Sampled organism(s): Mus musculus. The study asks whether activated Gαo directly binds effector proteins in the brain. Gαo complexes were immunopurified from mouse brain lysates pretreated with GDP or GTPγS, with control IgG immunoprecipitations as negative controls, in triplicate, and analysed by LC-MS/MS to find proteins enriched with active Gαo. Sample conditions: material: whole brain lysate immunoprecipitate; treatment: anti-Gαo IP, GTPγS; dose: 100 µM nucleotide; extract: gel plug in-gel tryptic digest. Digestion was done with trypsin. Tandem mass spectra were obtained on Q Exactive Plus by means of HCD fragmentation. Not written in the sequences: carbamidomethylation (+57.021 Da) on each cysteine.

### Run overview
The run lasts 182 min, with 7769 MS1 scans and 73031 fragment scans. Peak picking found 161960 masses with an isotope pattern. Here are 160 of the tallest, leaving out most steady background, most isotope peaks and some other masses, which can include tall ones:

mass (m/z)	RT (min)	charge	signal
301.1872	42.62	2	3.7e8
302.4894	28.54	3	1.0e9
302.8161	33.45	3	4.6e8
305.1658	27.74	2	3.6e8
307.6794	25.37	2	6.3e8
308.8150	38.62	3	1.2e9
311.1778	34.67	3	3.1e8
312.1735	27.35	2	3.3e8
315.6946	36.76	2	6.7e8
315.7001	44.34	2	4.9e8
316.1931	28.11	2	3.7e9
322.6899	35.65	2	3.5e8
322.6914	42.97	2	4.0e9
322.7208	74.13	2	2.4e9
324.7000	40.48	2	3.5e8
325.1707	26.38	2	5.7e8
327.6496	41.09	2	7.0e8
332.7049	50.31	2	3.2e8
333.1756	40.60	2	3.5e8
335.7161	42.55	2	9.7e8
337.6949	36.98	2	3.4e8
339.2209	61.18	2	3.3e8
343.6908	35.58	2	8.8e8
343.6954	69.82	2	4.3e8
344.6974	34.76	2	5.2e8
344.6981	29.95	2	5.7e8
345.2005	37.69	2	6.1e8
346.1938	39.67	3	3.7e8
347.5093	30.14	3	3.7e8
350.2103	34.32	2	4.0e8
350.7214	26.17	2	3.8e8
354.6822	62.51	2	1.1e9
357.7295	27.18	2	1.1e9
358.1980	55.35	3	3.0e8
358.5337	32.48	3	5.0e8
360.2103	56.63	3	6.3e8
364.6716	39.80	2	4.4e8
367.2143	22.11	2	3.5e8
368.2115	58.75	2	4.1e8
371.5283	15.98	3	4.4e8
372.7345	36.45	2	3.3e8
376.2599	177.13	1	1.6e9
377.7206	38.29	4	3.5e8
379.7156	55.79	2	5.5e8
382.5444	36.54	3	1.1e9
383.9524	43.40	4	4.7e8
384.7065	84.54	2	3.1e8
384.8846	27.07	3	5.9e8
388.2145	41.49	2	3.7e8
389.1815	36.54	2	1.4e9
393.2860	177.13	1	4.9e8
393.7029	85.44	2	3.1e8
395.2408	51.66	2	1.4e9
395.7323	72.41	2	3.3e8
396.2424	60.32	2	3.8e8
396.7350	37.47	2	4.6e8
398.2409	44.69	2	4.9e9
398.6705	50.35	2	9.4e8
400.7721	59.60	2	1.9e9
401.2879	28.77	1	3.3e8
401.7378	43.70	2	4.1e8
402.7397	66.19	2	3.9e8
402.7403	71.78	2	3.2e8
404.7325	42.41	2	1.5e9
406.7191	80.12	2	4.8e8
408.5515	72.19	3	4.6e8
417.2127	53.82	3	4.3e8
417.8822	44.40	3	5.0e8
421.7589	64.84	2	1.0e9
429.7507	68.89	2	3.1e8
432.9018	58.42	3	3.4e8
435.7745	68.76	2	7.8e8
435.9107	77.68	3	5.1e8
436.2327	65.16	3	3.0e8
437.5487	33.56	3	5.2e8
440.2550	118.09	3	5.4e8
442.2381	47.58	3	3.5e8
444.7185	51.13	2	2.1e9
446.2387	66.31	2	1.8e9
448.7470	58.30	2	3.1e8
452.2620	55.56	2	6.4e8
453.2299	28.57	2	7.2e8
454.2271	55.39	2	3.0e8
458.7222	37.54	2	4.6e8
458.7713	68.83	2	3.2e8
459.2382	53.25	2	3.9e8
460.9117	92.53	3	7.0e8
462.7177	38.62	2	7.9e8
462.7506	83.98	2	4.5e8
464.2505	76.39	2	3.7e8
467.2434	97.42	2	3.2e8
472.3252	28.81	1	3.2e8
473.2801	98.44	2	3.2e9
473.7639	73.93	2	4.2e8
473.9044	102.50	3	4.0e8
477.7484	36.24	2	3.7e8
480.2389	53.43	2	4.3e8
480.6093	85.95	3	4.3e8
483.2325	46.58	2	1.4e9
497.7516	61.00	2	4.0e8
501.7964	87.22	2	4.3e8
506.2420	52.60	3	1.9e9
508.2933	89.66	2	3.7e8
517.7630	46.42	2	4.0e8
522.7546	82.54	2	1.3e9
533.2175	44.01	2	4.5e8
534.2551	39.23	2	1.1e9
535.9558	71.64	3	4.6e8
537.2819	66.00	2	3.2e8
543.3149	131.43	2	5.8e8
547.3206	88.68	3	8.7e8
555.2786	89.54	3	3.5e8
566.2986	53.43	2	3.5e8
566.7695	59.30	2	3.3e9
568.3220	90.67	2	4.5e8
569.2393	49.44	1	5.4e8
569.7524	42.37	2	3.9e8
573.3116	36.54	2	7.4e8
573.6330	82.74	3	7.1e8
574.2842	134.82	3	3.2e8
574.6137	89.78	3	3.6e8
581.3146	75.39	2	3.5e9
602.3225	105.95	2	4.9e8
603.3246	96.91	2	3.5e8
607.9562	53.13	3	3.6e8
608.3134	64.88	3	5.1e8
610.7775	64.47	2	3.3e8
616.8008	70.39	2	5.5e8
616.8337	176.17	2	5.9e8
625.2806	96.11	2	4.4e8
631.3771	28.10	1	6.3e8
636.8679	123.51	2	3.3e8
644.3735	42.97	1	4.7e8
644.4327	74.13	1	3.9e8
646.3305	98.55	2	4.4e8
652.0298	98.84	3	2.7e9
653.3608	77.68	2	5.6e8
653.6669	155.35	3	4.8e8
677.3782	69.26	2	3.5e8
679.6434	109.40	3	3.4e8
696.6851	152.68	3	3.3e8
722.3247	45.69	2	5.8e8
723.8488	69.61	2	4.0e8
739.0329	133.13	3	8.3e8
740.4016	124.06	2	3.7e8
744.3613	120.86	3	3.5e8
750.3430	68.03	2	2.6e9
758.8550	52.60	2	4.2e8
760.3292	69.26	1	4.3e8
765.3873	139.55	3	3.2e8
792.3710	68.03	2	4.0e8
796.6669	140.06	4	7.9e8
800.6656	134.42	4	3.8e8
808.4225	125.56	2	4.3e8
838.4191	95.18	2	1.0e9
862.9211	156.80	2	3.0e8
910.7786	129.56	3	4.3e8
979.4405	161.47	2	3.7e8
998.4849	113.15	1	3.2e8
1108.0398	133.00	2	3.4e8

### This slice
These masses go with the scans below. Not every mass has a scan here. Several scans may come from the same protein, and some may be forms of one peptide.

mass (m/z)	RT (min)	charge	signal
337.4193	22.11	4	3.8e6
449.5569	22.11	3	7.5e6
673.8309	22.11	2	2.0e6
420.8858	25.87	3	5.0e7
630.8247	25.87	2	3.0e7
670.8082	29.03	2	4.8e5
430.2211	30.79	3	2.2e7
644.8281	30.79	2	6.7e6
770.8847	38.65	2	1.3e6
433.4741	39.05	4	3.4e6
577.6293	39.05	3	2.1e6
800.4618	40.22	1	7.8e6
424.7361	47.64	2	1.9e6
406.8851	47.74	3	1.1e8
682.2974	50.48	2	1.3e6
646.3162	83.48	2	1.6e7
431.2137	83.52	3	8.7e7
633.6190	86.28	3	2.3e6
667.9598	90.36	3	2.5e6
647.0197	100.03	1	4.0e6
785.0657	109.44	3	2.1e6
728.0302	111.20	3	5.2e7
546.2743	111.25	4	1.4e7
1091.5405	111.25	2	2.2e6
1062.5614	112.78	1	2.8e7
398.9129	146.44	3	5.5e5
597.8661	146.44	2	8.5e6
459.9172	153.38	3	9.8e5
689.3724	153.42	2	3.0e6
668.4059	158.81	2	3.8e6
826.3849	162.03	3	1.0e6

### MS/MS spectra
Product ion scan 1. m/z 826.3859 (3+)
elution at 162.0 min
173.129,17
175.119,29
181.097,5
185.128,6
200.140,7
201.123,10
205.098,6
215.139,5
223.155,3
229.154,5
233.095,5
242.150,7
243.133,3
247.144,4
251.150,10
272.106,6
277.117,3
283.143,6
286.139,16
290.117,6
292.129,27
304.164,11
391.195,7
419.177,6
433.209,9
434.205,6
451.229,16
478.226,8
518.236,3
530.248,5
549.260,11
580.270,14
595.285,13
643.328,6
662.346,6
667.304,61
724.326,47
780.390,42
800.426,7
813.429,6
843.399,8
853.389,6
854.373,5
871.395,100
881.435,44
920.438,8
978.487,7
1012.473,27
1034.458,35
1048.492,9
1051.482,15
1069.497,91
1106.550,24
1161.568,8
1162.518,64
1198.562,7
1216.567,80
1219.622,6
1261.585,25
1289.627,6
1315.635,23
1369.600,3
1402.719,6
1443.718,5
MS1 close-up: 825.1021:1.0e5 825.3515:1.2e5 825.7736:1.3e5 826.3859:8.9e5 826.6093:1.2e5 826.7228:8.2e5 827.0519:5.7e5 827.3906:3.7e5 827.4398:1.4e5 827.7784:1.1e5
Suggested sequence: HLSQEEFYQVFGMTISEFER (0.99)
Ion assignments: [(173.13, "LS-CO internal"), (175.12, "y1"), (201.12, "LS internal"), (205.10, "FG internal"), (215.14, "TI internal"), (223.16, "a2"), (233.10, "MT internal"), (247.14, "VF internal"), (251.15, "b2"), (272.11, "GMT-H2O internal"), (277.12, "EF internal"), (290.12, "GMT internal"), (292.13, "YQ internal"), (304.16, "y2"), (391.20, "YQV internal"), (433.21, "MTIS internal"), (434.21, "y3-NH3"), (451.23, "y3"), (580.27, "y4"), (595.29, "b5"), (667.30, "y5"), (724.33, "b6"), (780.39, "y6"), (843.40, "a7"), (853.39, "b7-H2O"), (854.37, "b7-NH3"), (871.40, "b7"), (881.44, "y7"), (1012.47, "y8"), (1034.46, "b8"), (1051.48, "y9-H2O"), (1069.50, "y9"), (1162.52, "b9"), (1198.56, "y10-H2O"), (1216.57, "y10"), (1261.59, "b10"), (1315.64, "y11")]

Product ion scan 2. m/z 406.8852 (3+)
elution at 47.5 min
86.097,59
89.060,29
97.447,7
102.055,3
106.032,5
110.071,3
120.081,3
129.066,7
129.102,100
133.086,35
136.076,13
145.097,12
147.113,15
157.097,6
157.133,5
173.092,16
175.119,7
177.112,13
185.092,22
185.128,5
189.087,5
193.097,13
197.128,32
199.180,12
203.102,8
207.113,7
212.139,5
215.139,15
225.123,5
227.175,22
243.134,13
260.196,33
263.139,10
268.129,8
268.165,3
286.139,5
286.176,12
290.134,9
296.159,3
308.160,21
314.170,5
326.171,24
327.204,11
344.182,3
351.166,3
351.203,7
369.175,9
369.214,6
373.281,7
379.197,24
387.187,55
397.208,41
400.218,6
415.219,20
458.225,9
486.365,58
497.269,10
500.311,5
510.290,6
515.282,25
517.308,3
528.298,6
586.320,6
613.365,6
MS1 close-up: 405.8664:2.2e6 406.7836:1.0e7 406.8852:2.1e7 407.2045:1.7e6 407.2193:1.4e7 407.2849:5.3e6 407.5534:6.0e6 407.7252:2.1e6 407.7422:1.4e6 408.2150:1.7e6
Suggested sequence: no peptide assigned

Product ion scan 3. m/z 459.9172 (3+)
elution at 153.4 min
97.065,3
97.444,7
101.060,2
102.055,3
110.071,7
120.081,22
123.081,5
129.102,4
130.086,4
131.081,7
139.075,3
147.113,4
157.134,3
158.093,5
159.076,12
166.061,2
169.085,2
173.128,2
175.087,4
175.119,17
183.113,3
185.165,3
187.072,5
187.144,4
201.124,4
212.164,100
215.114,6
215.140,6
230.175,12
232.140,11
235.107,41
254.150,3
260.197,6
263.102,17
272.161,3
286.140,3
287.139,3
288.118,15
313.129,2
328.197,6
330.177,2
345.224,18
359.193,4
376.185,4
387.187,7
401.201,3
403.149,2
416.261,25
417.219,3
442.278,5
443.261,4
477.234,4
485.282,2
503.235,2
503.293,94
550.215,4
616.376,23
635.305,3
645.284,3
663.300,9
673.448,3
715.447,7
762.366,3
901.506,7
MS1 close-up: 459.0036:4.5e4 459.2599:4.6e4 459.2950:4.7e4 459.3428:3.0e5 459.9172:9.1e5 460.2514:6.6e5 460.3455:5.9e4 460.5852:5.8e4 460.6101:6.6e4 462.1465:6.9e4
Suggested sequence: DFITGEVISALGR (0.99)
Ion assignments: [(102.06, "immonium E"), (120.08, "immonium F"), (131.08, "TG-CO internal"), (158.09, "y1-NH3"), (159.08, "TG internal"), (173.13, "IS-CO internal"), (175.12, "y1"), (183.11, "IS-H2O internal"), (187.07, "GE internal"), (187.14, "IT-CO internal"), (201.12, "IS internal"), (215.11, "y2-NH3"), (215.14, "IT internal"), (232.14, "y2"), (235.11, "a2"), (254.15, "ITG-H2O internal"), (263.10, "b2"), (272.16, "ITG internal"), (286.14, "GEV internal"), (288.12, "TGE internal"), (328.20, "y3-NH3"), (345.22, "y3"), (376.19, "b3"), (387.19, "TGEV internal"), (401.20, "ITGE internal"), (416.26, "y4"), (477.23, "b4"), (485.28, "y5-H2O"), (503.29, "y5"), (616.38, "y6"), (635.31, "a6"), (645.28, "b6-H2O"), (663.30, "b6"), (715.45, "y7"), (762.37, "b7"), (901.51, "y9")]

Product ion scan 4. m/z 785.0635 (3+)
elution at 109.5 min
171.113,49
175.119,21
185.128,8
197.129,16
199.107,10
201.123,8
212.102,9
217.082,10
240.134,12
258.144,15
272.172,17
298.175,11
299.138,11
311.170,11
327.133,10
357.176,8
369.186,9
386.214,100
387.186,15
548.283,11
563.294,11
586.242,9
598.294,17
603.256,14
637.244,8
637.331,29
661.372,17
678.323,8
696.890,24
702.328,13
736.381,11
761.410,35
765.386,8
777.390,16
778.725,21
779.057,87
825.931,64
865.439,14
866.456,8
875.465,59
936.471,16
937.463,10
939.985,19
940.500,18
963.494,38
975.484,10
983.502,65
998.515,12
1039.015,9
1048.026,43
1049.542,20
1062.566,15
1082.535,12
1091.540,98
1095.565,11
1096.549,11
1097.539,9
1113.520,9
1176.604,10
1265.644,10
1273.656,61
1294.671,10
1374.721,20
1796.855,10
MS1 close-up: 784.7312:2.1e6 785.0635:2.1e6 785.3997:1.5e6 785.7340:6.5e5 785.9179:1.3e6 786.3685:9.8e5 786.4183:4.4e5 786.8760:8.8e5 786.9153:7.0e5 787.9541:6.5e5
Suggested sequence: [+43.0058]-KSESEVEEAAAIIAQRPDNPR (0.60); else K[+43.0058]SESEVEEAAAIIAQRPDNPR (0.30)
Positional isomers that this scan does not fully resolve.
Ion assignments, assuming the first: [(175.12, "y1"), (185.13, "AI internal"), (212.10, "NP internal"), (217.08, "SE internal"), (272.17, "y2"), (327.13, "PDN internal"), (369.19, "y3-NH3"), (386.21, "y3"), (586.24, "b5-H2O"), (598.29, "y5"), (661.37, "y12++"), (696.89, "y13++"), (761.41, "y14++"), (779.06, "p-H2O+++"), (825.93, "y15++"), (866.46, "y16-H2O++"), (875.47, "y16++"), (936.47, "y8-NH3"), (939.99, "y17++"), (975.48, "b18-H2O++"), (983.50, "y18++"), (1039.02, "y19-H2O++"), (1048.03, "y19++"), (1049.54, "y9-NH3"), (1082.54, "y20-H2O++"), (1091.54, "y20++")]

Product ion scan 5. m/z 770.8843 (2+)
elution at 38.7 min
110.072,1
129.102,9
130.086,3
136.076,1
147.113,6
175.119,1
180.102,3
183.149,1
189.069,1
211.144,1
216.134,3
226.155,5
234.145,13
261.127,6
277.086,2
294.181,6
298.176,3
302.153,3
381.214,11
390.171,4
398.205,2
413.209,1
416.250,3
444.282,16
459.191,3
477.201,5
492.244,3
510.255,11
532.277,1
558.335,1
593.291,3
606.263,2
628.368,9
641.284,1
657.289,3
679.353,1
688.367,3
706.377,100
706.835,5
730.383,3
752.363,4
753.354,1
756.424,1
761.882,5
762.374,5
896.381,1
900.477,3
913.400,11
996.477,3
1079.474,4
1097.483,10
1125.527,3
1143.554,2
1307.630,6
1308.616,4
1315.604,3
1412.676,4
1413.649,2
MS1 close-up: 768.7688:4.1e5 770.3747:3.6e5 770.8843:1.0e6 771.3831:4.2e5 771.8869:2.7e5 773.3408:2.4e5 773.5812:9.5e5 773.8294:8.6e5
Suggested sequence: KPGN[+0.9840]NEGSGAPSPLSK (0.95)
Ion assignments: [(129.10, "y1-H2O"), (130.09, "y1-NH3"), (147.11, "y1"), (216.13, "y2-H2O"), (226.16, "b2"), (234.15, "y2"), (298.18, "SPL internal"), (398.21, "b4"), (444.28, "y4"), (628.37, "y6"), (641.28, "b6"), (706.84, "y15++"), (756.42, "y8"), (761.88, "p-H2O++"), (762.37, "p-NH3++"), (896.38, "b10-NH3"), (900.48, "y10"), (913.40, "b10"), (1079.47, "b12-H2O"), (1097.48, "b12"), (1143.55, "y12"), (1307.63, "b14"), (1315.60, "y14"), (1412.68, "y15")]

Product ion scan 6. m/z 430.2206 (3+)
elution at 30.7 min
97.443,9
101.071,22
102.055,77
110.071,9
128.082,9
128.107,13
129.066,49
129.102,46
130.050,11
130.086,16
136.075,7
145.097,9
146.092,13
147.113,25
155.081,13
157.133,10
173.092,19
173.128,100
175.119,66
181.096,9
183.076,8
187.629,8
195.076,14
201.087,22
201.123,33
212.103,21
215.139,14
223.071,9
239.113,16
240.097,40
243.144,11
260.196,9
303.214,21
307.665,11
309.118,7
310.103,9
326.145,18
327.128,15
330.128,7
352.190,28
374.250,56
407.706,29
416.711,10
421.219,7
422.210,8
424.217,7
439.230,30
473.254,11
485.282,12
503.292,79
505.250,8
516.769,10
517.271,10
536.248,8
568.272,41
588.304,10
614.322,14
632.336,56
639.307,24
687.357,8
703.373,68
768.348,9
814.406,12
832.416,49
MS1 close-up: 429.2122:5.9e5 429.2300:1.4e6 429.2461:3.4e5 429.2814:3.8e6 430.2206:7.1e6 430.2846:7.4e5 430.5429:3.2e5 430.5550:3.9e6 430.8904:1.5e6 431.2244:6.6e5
Suggested sequence: QQSLEAEEAKR (0.99)
Ion assignments: [(101.07, "a1"), (102.06, "immonium E"), (173.09, "EA-CO internal"), (173.13, "SL-CO internal"), (175.12, "y1"), (183.08, "EA-H2O internal"), (187.63, "y3++"), (201.09, "EA internal"), (201.12, "SL internal"), (239.11, "b2-H2O"), (240.10, "b2-NH3"), (243.14, "y4-H2O++"), (303.21, "y2"), (307.67, "y5-H2O++"), (326.15, "b3-H2O"), (327.13, "b3-NH3"), (330.13, "EAE internal"), (352.19, "y6++"), (374.25, "y3"), (407.71, "y7-H2O++"), (416.71, "y7++"), (424.22, "p-H2O+++"), (439.23, "b4-H2O"), (473.25, "y8++"), (485.28, "y4-H2O"), (503.29, "y4"), (516.77, "y9++"), (517.27, "y9++ 13C"), (568.27, "b5-H2O"), (614.32, "y5-H2O"), (632.34, "y5"), (639.31, "b6-H2O"), (703.37, "y6"), (768.35, "b7-H2O"), (814.41, "y7-H2O"), (832.42, "y7")]

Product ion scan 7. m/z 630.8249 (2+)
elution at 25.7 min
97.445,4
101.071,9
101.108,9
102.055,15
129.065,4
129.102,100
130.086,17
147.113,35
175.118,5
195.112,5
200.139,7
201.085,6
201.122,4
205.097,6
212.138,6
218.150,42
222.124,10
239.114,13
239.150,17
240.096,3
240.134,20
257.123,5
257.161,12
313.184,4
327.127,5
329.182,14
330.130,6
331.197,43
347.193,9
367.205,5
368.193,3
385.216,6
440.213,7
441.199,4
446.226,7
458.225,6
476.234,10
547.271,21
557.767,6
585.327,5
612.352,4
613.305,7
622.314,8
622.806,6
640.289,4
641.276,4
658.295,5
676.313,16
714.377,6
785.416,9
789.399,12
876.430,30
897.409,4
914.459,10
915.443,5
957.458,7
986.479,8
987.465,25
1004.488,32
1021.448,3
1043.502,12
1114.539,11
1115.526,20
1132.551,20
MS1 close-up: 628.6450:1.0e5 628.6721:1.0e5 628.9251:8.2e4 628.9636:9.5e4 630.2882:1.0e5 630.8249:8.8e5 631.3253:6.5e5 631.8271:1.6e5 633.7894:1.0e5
Suggested sequence: KQQSLEAEEAK (0.99)
Ion assignments: [(101.07, "immonium Q"), (101.11, "a1"), (102.06, "immonium E"), (129.10, "y1-H2O"), (130.09, "y1-NH3"), (147.11, "y1"), (200.14, "y2-H2O"), (201.09, "EA internal"), (201.12, "y2-NH3"), (218.15, "y2"), (239.15, "b2-H2O"), (240.13, "b2-NH3"), (257.12, "QQ internal"), (257.16, "b2"), (329.18, "y3-H2O"), (330.13, "EAE internal"), (347.19, "y3"), (367.21, "b3-H2O"), (368.19, "b3-NH3"), (385.22, "b3"), (458.23, "y4-H2O"), (476.23, "y4"), (547.27, "y5"), (557.77, "b10++"), (585.33, "b5"), (622.31, "p-NH3++"), (658.30, "y6-H2O"), (676.31, "y6"), (714.38, "b6"), (785.42, "b7"), (789.40, "y7"), (876.43, "y8"), (914.46, "b8"), (986.48, "y9-H2O"), (987.47, "y9-NH3"), (1004.49, "y9"), (1043.50, "b9"), (1114.54, "b10"), (1115.53, "y10-NH3"), (1132.55, "y10")]

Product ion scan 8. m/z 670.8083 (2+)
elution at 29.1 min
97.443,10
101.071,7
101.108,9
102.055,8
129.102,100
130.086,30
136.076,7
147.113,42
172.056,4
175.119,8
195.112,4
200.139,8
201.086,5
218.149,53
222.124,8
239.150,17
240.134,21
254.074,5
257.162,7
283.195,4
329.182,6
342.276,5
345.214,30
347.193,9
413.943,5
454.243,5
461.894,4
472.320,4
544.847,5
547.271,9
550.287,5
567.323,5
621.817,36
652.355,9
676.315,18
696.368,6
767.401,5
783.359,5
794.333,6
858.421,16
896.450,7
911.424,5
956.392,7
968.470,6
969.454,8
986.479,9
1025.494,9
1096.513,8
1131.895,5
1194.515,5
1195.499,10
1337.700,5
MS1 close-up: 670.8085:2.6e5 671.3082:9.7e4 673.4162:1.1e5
Compared with scan 7, this peptide measures about 79.97 Da heavier. Recurring here: scan 7's b2, y1, y2, y3, y5 and y6. Moved by the same mass: that scan's b6 to 794.33, b10 to 1194.52, y8 to 956.39.
Suggested sequence: KQQS[+79.9663]LEAEEAK (0.98)
Ion assignments: [(101.07, "immonium Q"), (101.11, "a1"), (102.06, "immonium E"), (129.10, "y1-H2O"), (130.09, "y1-NH3"), (147.11, "y1"), (200.14, "y2-H2O"), (201.09, "EA internal"), (218.15, "y2"), (239.15, "b2-H2O"), (240.13, "b2-NH3"), (257.16, "b2"), (329.18, "y3-H2O"), (347.19, "y3"), (454.24, "b4-H3PO4"), (547.27, "y5"), (567.32, "b5-H3PO4"), (621.82, "p-H3PO4++"), (676.32, "y6"), (696.37, "b6-H3PO4"), (767.40, "b7-H3PO4"), (794.33, "b6"), (858.42, "y8-H3PO4"), (896.45, "b8-H3PO4"), (956.39, "y8"), (986.48, "y9-H3PO4"), (1025.49, "b9-H3PO4"), (1096.51, "b10-H3PO4"), (1194.52, "b10"), (1195.50, "y10-NH3")]

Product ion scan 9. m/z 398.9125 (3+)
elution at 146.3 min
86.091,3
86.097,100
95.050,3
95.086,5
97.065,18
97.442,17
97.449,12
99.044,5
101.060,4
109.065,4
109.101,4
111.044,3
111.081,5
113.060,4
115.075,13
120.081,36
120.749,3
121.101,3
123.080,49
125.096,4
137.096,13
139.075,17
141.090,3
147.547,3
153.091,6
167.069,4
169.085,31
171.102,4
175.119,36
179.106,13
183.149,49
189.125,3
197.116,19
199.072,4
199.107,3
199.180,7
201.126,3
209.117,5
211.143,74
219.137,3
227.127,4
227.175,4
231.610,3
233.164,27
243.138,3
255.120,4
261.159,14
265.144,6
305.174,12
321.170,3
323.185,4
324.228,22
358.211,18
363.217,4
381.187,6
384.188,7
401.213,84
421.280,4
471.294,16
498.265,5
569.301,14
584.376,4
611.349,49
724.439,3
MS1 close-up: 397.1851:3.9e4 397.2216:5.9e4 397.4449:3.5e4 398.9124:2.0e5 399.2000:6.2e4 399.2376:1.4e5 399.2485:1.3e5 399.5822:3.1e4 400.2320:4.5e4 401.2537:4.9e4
Suggested sequence: FIPLIPIPER (0.99)
Ion assignments: [(86.10, "immonium L/I"), (120.08, "immonium F"), (175.12, "y1"), (183.15, "IP-CO internal"), (199.18, "LI-CO internal"), (211.14, "IP internal"), (227.18, "LI internal"), (233.16, "a2"), (261.16, "b2"), (324.23, "IPL internal"), (358.21, "b3"), (384.19, "y3-NH3"), (401.21, "y3"), (421.28, "PLIP internal"), (471.29, "b4"), (584.38, "b5"), (611.35, "y5"), (724.44, "y6")]

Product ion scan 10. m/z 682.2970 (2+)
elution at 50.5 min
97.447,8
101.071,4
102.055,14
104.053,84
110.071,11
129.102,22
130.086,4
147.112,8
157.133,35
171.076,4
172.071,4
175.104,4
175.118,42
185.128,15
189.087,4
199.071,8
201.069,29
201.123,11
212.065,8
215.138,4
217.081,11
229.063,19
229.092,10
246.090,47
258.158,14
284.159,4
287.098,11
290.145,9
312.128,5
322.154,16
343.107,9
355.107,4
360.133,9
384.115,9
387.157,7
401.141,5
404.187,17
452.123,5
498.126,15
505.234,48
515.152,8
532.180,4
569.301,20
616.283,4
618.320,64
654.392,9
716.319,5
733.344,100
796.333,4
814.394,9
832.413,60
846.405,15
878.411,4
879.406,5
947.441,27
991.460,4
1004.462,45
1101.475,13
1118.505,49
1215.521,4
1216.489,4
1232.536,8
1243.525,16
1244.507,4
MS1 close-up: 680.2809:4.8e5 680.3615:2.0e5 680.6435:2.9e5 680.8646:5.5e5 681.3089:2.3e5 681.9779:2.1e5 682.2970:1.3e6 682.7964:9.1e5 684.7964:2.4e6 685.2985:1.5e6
Suggested sequence: MNNGDVDLTNDR (0.99)
Ion assignments: [(104.05, "immonium M"), (172.07, "NG internal"), (175.12, "y1"), (215.14, "LT internal"), (229.06, "b2-NH3"), (229.09, "NN internal"), (246.09, "b2"), (287.10, "NGD internal"), (290.15, "y2"), (343.11, "b3-NH3"), (360.13, "b3"), (387.16, "y3-NH3"), (401.14, "NNGD internal"), (404.19, "y3"), (505.23, "y4"), (515.15, "b5-NH3"), (532.18, "b5"), (618.32, "y5"), (716.32, "y6-NH3"), (733.34, "y6"), (832.41, "y7"), (947.44, "y8"), (1004.46, "y9"), (1101.48, "y10-NH3"), (1118.51, "y10"), (1215.52, "y11-NH3"), (1232.54, "y11")]

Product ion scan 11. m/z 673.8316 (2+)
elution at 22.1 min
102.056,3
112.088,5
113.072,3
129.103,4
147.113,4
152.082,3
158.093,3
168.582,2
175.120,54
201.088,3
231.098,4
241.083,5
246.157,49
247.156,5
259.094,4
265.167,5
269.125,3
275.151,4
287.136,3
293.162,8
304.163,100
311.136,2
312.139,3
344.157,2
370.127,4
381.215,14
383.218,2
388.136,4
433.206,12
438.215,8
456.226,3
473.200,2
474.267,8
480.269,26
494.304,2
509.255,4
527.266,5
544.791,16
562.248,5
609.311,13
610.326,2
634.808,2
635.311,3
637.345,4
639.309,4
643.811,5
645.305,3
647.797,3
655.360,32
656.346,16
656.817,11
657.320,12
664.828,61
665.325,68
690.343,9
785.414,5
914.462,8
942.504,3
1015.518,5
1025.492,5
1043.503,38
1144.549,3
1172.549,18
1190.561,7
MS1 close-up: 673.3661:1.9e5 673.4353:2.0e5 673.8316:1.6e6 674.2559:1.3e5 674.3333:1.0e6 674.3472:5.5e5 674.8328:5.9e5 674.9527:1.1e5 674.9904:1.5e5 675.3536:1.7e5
Suggested sequence: EEELRKEEER (0.99)
Ion assignments: [(102.06, "a1"), (112.09, "immonium R-NH3"), (158.09, "y1-NH3"), (175.12, "y1"), (231.10, "a2"), (241.08, "b2-H2O"), (259.09, "b2"), (287.14, "y2-NH3"), (304.16, "y2"), (370.13, "b3-H2O"), (388.14, "b3"), (433.21, "y3"), (480.27, "y7++"), (544.79, "y8++"), (562.25, "y4"), (609.31, "y9++"), (639.31, "b5-H2O"), (657.32, "b5"), (664.83, "p-H2O++"), (665.33, "p-NH3++"), (690.34, "y5"), (785.41, "b6"), (914.46, "b7"), (942.50, "y7-NH3"), (1025.49, "b8-H2O"), (1043.50, "b8"), (1144.55, "a9"), (1172.55, "b9")]

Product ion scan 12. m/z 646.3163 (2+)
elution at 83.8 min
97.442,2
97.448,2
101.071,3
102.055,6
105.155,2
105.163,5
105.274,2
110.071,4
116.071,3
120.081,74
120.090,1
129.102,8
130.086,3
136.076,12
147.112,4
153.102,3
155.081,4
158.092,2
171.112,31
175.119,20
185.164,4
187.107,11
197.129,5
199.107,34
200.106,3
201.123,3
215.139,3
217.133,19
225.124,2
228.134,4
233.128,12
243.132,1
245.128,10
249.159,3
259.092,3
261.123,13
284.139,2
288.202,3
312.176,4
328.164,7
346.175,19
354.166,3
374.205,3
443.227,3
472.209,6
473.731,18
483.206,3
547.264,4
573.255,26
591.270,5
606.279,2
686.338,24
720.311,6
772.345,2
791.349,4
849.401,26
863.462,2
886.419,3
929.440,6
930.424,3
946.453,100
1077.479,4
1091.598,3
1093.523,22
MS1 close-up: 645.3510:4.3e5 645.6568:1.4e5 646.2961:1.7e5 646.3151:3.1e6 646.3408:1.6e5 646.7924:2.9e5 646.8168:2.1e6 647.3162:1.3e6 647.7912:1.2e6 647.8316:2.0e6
Suggested sequence: TPFPYITCHR (0.99)
Ion assignments: [(110.07, "immonium H"), (120.08, "immonium F"), (136.08, "immonium Y"), (158.09, "y1-NH3"), (171.11, "a2"), (175.12, "y1"), (197.13, "IT-H2O internal"), (199.11, "b2"), (215.14, "IT internal"), (217.13, "PF-CO internal"), (233.13, "PY-CO internal"), (245.13, "PF internal"), (261.12, "PY internal"), (312.18, "y2"), (328.16, "b3-H2O"), (346.18, "b3"), (374.21, "PYI internal"), (443.23, "b4"), (472.21, "y3"), (473.73, "y7++"), (547.26, "y8++"), (573.26, "y4"), (686.34, "y5"), (772.35, "PYITCH internal"), (849.40, "y6"), (946.45, "y7"), (1093.52, "y8")]

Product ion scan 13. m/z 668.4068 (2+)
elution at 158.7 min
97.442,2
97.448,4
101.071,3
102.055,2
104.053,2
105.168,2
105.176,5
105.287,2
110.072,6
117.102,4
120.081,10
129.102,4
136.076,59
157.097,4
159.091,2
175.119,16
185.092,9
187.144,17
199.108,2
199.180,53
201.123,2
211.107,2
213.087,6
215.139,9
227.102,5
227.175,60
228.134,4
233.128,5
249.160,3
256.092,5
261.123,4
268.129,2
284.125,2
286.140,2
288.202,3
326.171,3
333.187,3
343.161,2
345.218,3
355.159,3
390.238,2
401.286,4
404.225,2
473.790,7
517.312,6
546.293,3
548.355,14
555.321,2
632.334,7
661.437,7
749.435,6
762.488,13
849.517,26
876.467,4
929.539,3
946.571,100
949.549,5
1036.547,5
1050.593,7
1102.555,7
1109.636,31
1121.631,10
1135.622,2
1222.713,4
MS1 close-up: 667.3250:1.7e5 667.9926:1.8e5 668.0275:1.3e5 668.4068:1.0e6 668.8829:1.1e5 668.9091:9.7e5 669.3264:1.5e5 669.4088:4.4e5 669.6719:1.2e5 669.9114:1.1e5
Suggested sequence: ILYPSTLFLLR (0.99)
Ion assignments: [(120.08, "immonium F"), (136.08, "immonium Y"), (157.10, "PS-CO internal"), (175.12, "y1"), (185.09, "PS internal"), (187.14, "TL-CO internal"), (199.18, "a2"), (215.14, "TL internal"), (227.18, "b2"), (233.13, "YP-CO internal"), (261.12, "YP internal"), (268.13, "PST-H2O internal"), (286.14, "PST internal"), (288.20, "y2"), (390.24, "b3"), (401.29, "y3"), (473.79, "y8++"), (546.29, "PSTLF internal"), (548.36, "y4"), (555.32, "y9++"), (661.44, "y5"), (762.49, "y6"), (849.52, "y7"), (929.54, "y8-NH3"), (946.57, "y8"), (1109.64, "y9"), (1222.71, "y10")]

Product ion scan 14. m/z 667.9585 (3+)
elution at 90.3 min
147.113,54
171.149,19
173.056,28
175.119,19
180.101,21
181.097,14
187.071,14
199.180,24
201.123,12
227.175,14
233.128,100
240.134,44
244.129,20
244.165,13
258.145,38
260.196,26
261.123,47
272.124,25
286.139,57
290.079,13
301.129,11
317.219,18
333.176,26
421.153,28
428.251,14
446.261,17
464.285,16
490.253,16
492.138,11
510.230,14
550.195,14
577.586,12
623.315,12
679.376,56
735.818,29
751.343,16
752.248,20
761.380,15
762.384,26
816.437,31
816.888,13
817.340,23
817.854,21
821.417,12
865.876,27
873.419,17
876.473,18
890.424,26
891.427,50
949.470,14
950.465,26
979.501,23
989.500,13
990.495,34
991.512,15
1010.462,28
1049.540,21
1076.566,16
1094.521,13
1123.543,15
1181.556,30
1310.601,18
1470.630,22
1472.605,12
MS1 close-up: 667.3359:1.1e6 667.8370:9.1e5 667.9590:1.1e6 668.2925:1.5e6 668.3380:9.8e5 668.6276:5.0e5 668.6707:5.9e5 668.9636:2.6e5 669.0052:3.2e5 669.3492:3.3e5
Suggested sequence: DGVPYCESDYHSQFGIK (0.99)
Ion assignments: [(147.11, "y1"), (173.06, "b2"), (244.13, "a3"), (260.20, "y2"), (272.12, "b3"), (317.22, "y3"), (421.15, "PYC internal"), (464.29, "y4"), (490.25, "y8++"), (492.14, "CESD internal"), (550.20, "PYCE internal"), (577.59, "y14+++"), (679.38, "y6"), (735.82, "y12++"), (816.44, "y7"), (865.88, "y14++"), (979.50, "y8"), (1094.52, "y9"), (1181.56, "y10"), (1310.60, "y11"), (1470.63, "y12")]

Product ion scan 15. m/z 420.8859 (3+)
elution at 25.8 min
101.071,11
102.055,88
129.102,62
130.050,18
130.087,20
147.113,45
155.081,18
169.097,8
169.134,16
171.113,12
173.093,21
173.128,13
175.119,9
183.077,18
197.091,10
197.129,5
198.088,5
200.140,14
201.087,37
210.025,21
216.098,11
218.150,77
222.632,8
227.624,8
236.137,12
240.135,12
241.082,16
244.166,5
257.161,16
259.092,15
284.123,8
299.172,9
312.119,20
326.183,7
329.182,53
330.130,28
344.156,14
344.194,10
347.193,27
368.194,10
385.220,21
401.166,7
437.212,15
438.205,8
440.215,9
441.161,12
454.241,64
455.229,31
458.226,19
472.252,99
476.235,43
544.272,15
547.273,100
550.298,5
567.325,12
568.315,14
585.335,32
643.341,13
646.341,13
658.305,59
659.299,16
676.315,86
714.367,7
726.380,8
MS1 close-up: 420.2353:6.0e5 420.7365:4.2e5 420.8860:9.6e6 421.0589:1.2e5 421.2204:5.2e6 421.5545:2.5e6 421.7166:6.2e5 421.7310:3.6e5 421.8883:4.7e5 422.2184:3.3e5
The same neutral mass as scan 7, in a different charge state and at about the same time. Shared peaks include that scan's b3, b5, y1, y2, y3, y4, y5 and y6.
Suggested sequence: KQQSLEAEEAK (0.99)
Ion assignments: [(101.07, "immonium Q"), (102.06, "immonium E"), (129.10, "y1-H2O"), (130.09, "y1-NH3"), (147.11, "y1"), (173.09, "EA-CO internal"), (183.08, "EA-H2O internal"), (198.09, "QS-H2O internal"), (200.14, "y2-H2O"), (201.09, "EA internal"), (216.10, "QS internal"), (218.15, "y2"), (227.62, "b4-H2O++"), (240.14, "b2-NH3"), (241.08, "EE-H2O internal"), (257.16, "b2"), (259.09, "EE internal"), (312.12, "EAE-H2O internal"), (329.18, "y3-H2O"), (330.13, "EAE internal"), (344.16, "QQS internal"), (347.19, "y3"), (368.19, "b3-NH3"), (385.22, "b3"), (401.17, "AEEA internal"), (454.24, "b4-H2O"), (455.23, "b4-NH3"), (458.23, "y4-H2O"), (472.25, "b4"), (476.24, "y4"), (547.27, "y5"), (567.33, "b5-H2O"), (568.32, "b5-NH3"), (585.34, "b5"), (658.31, "y6-H2O"), (676.32, "y6")]

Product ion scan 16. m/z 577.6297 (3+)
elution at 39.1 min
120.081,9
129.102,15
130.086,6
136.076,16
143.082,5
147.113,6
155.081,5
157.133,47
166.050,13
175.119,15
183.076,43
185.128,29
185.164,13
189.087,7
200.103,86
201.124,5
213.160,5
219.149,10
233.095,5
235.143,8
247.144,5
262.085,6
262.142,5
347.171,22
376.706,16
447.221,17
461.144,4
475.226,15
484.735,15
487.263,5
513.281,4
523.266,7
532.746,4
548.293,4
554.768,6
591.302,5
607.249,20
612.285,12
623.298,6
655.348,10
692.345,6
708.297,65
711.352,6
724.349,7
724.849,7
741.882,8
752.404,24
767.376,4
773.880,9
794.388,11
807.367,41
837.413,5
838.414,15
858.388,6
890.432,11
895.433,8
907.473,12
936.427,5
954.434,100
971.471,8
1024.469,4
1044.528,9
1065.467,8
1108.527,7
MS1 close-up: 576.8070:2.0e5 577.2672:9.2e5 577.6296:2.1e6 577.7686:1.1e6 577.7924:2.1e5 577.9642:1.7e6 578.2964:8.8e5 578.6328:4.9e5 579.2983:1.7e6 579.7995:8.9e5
Suggested sequence: ALVTTHHLM[+15.9949]VHGNER (0.99)
Ion assignments: [(157.13, "a2"), (175.12, "y1"), (185.13, "b2"), (347.17, "y6-H2O++"), (475.23, "y4"), (554.77, "y9++"), (591.30, "y10-CH4SO++"), (612.29, "y5"), (623.30, "y10++"), (692.35, "y12-CH4SO++"), (711.35, "y6"), (724.35, "y12++"), (724.85, "y12++ 13C"), (741.88, "y13-CH4SO++"), (773.88, "y13++"), (794.39, "y7-CH4SO"), (858.39, "y7"), (907.47, "y8-CH4SO"), (971.47, "y8"), (1044.53, "y9-CH4SO"), (1108.53, "y9")]

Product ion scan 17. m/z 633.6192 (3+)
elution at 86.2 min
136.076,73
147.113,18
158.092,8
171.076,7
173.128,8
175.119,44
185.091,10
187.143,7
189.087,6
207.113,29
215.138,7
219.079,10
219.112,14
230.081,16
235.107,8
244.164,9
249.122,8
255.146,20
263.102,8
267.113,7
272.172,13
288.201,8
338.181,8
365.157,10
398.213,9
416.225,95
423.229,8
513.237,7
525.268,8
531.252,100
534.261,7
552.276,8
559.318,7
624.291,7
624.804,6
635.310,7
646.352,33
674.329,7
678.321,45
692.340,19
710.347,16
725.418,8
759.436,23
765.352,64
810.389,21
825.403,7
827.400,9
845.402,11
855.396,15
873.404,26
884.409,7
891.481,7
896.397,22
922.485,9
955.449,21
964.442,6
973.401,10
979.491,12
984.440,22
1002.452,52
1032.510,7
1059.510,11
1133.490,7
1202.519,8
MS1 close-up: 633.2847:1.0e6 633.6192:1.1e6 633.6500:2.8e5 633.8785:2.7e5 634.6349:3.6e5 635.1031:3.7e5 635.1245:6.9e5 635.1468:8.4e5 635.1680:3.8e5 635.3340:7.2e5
Suggested sequence: EALHTTGYEMSFN[+0.9840]GSPR picked at isotope +1 (0.90)
Ion assignments: [(136.08, "immonium Y"), (158.09, "y1-NH3"), (175.12, "y1"), (185.09, "SP internal"), (207.11, "SF-CO internal"), (219.08, "MS internal"), (235.11, "SF internal"), (255.15, "y2-NH3"), (263.10, "FN[+0.9840] internal"), (272.17, "y2"), (398.21, "y4-H2O"), (416.23, "y4"), (513.24, "y5-H2O"), (531.25, "y5"), (552.28, "b5"), (635.31, "b6-H2O"), (678.32, "y6"), (692.34, "b7-H2O"), (710.35, "b7"), (765.35, "y7"), (855.40, "b8-H2O"), (873.40, "b8"), (896.40, "y8"), (984.44, "b9-H2O"), (1002.45, "b9"), (1133.49, "b10"), (1202.52, "b11-H2O")]

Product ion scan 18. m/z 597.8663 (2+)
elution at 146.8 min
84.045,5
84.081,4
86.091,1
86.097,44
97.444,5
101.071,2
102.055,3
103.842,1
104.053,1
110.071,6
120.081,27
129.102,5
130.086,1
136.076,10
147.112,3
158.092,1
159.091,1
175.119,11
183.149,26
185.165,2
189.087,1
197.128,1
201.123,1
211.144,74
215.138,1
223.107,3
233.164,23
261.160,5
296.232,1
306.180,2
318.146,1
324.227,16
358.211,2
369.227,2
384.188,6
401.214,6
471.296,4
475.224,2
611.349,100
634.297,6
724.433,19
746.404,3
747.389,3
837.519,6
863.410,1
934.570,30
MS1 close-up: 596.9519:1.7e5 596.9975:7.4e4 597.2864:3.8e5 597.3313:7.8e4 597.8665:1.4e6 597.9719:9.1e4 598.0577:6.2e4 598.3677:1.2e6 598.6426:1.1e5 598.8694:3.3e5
The same neutral mass as scan 9, at another charge and at about the same time. The peaks in common include that scan's b2, b3, b4, y1, y3, y5 and y6.
Suggested sequence: FIPLIPIPER (0.99)
Ion assignments: [(84.05, "immonium E-H2O"), (86.10, "immonium L/I"), (102.06, "immonium E"), (120.08, "immonium F"), (158.09, "y1-NH3"), (175.12, "y1"), (183.15, "IP-CO internal"), (211.14, "IP internal"), (233.16, "a2"), (261.16, "b2"), (306.18, "y5++"), (324.23, "IPL internal"), (358.21, "b3"), (384.19, "y3-NH3"), (401.21, "y3"), (471.30, "b4"), (611.35, "y5"), (724.43, "y6"), (837.52, "y7"), (934.57, "y8")]

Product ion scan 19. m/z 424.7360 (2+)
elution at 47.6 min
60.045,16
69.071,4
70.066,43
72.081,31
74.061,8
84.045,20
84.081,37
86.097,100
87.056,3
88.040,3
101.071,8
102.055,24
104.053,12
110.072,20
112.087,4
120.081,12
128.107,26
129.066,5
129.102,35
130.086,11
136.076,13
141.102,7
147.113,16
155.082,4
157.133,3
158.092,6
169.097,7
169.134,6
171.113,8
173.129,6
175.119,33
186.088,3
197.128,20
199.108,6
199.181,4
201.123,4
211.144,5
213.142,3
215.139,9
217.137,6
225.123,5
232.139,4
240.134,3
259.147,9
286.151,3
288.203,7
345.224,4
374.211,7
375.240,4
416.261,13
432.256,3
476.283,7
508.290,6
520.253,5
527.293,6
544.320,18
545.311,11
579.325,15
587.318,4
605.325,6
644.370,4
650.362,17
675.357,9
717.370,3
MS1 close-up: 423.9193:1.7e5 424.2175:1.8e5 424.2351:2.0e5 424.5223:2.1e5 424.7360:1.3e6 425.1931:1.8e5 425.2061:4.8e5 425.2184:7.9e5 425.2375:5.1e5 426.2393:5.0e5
Suggested sequence: TPAAYIGR (0.99)
Ion assignments: [(70.07, "immonium P"), (74.06, "a1"), (86.10, "immonium L/I"), (112.09, "immonium R-NH3"), (136.08, "immonium Y"), (158.09, "y1-NH3"), (171.11, "a2"), (175.12, "y1"), (199.11, "b2"), (232.14, "y2"), (240.13, "PAA internal"), (345.22, "y3"), (374.21, "y7++"), (508.29, "y4"), (579.33, "y5"), (650.36, "y6")]

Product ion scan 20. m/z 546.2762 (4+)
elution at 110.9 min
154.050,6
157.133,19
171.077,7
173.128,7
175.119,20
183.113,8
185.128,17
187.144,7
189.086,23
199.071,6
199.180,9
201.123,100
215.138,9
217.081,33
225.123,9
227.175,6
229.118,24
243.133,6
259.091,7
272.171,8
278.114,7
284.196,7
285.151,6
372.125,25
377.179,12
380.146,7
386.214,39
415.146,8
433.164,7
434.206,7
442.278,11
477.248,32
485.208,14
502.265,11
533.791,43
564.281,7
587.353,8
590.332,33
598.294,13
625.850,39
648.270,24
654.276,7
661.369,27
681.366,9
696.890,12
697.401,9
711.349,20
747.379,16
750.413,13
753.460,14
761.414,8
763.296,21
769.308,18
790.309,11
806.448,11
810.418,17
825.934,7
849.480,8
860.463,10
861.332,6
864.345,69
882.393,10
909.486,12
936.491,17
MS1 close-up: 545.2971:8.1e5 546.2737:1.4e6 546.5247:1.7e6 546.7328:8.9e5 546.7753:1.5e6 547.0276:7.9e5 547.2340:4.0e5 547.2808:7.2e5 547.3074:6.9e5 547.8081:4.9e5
Suggested sequence: SESEVEEAAAIIAQRPDNPR (0.99)
Ion assignments: [(175.12, "y1"), (189.09, "a2"), (199.07, "b2-H2O"), (217.08, "b2"), (272.17, "y2"), (386.21, "y3"), (415.15, "b4-H2O"), (477.25, "y8++"), (533.79, "y9++"), (590.33, "y10++"), (598.29, "y5"), (625.85, "y11++"), (661.37, "y12++"), (696.89, "y13++"), (761.41, "y14++"), (790.31, "b7"), (825.93, "y15++")]

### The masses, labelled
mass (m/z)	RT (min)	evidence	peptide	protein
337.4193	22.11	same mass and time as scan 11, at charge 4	EEELRKEEER	Dbn1
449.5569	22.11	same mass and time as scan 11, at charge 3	EEELRKEEER	Dbn1
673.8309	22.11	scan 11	EEELRKEEER	Dbn1
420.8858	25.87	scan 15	KQQSLEAEEAK	Dbn1
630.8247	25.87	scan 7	KQQSLEAEEAK	Dbn1
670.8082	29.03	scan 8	KQQS[+79.9663]LEAEEAK	Dbn1
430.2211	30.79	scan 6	QQSLEAEEAKR	Dbn1
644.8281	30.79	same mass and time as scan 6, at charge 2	QQSLEAEEAKR	Dbn1
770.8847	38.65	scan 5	KPGN[+0.9840]NEGSGAPSPLSK	Snap91
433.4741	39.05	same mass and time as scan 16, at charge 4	ALVTTHHLM[+15.9949]VHGNER	Snap91
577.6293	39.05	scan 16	ALVTTHHLM[+15.9949]VHGNER	Snap91
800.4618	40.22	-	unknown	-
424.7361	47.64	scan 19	TPAAYIGR	Hap1
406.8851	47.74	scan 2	unknown	-
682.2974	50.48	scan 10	MNNGDVDLTNDR	Cntn1
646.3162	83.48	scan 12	TPFPYITCHR	Dbn1
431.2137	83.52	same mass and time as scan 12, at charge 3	TPFPYITCHR	Dbn1
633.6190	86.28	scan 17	EALHTTGYEMSFN[+0.9840]GSPR picked at isotope +1	Ablim3
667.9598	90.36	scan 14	DGVPYCESDYHSQFGIK	Ablim3
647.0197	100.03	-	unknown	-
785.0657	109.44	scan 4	[+43.0058]-KSESEVEEAAAIIAQRPDNPR (site uncertain)	Dbn1
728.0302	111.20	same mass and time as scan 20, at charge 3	SESEVEEAAAIIAQRPDNPR	Dbn1
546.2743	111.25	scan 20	SESEVEEAAAIIAQRPDNPR	Dbn1
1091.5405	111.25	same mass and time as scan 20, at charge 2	SESEVEEAAAIIAQRPDNPR	Dbn1
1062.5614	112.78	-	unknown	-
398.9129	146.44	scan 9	FIPLIPIPER	Cntn1
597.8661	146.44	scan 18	FIPLIPIPER	Cntn1
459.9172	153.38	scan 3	DFITGEVISALGR	Ablim3
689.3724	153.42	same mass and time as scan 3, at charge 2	DFITGEVISALGR	Ablim3
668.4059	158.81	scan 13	ILYPSTLFLLR	Ppp3cb
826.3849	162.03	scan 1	HLSQEEFYQVFGMTISEFER	Ablim3

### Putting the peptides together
- Scans 1, 3, 14 and 17: 4 peptides of Actin-binding LIM protein 3 (Ablim3, Q69ZX8). These scans cover residues 87-99, 193-209, 552-568 and 647-666 of its 682 residues.
- Scans 4, 6, 7, 8, 11, 12, 15 and 20: 6 peptides of Drebrin (Dbn1, Q9QXS6). These scans cover residues 187-196, 238-249, 271-291 and 348-357 of its 706 residues.
- Scans 5 and 16: 2 peptides of Clathrin coat assembly protein AP180 (Snap91, Q61548). These scans cover residues 78-92 and 289-304 of its 901 residues.
- Scans 9, 10 and 18: 2 peptides of Contactin-1 (Cntn1, P12960). These scans cover residues 79-90 and 226-235 of its 1020 residues.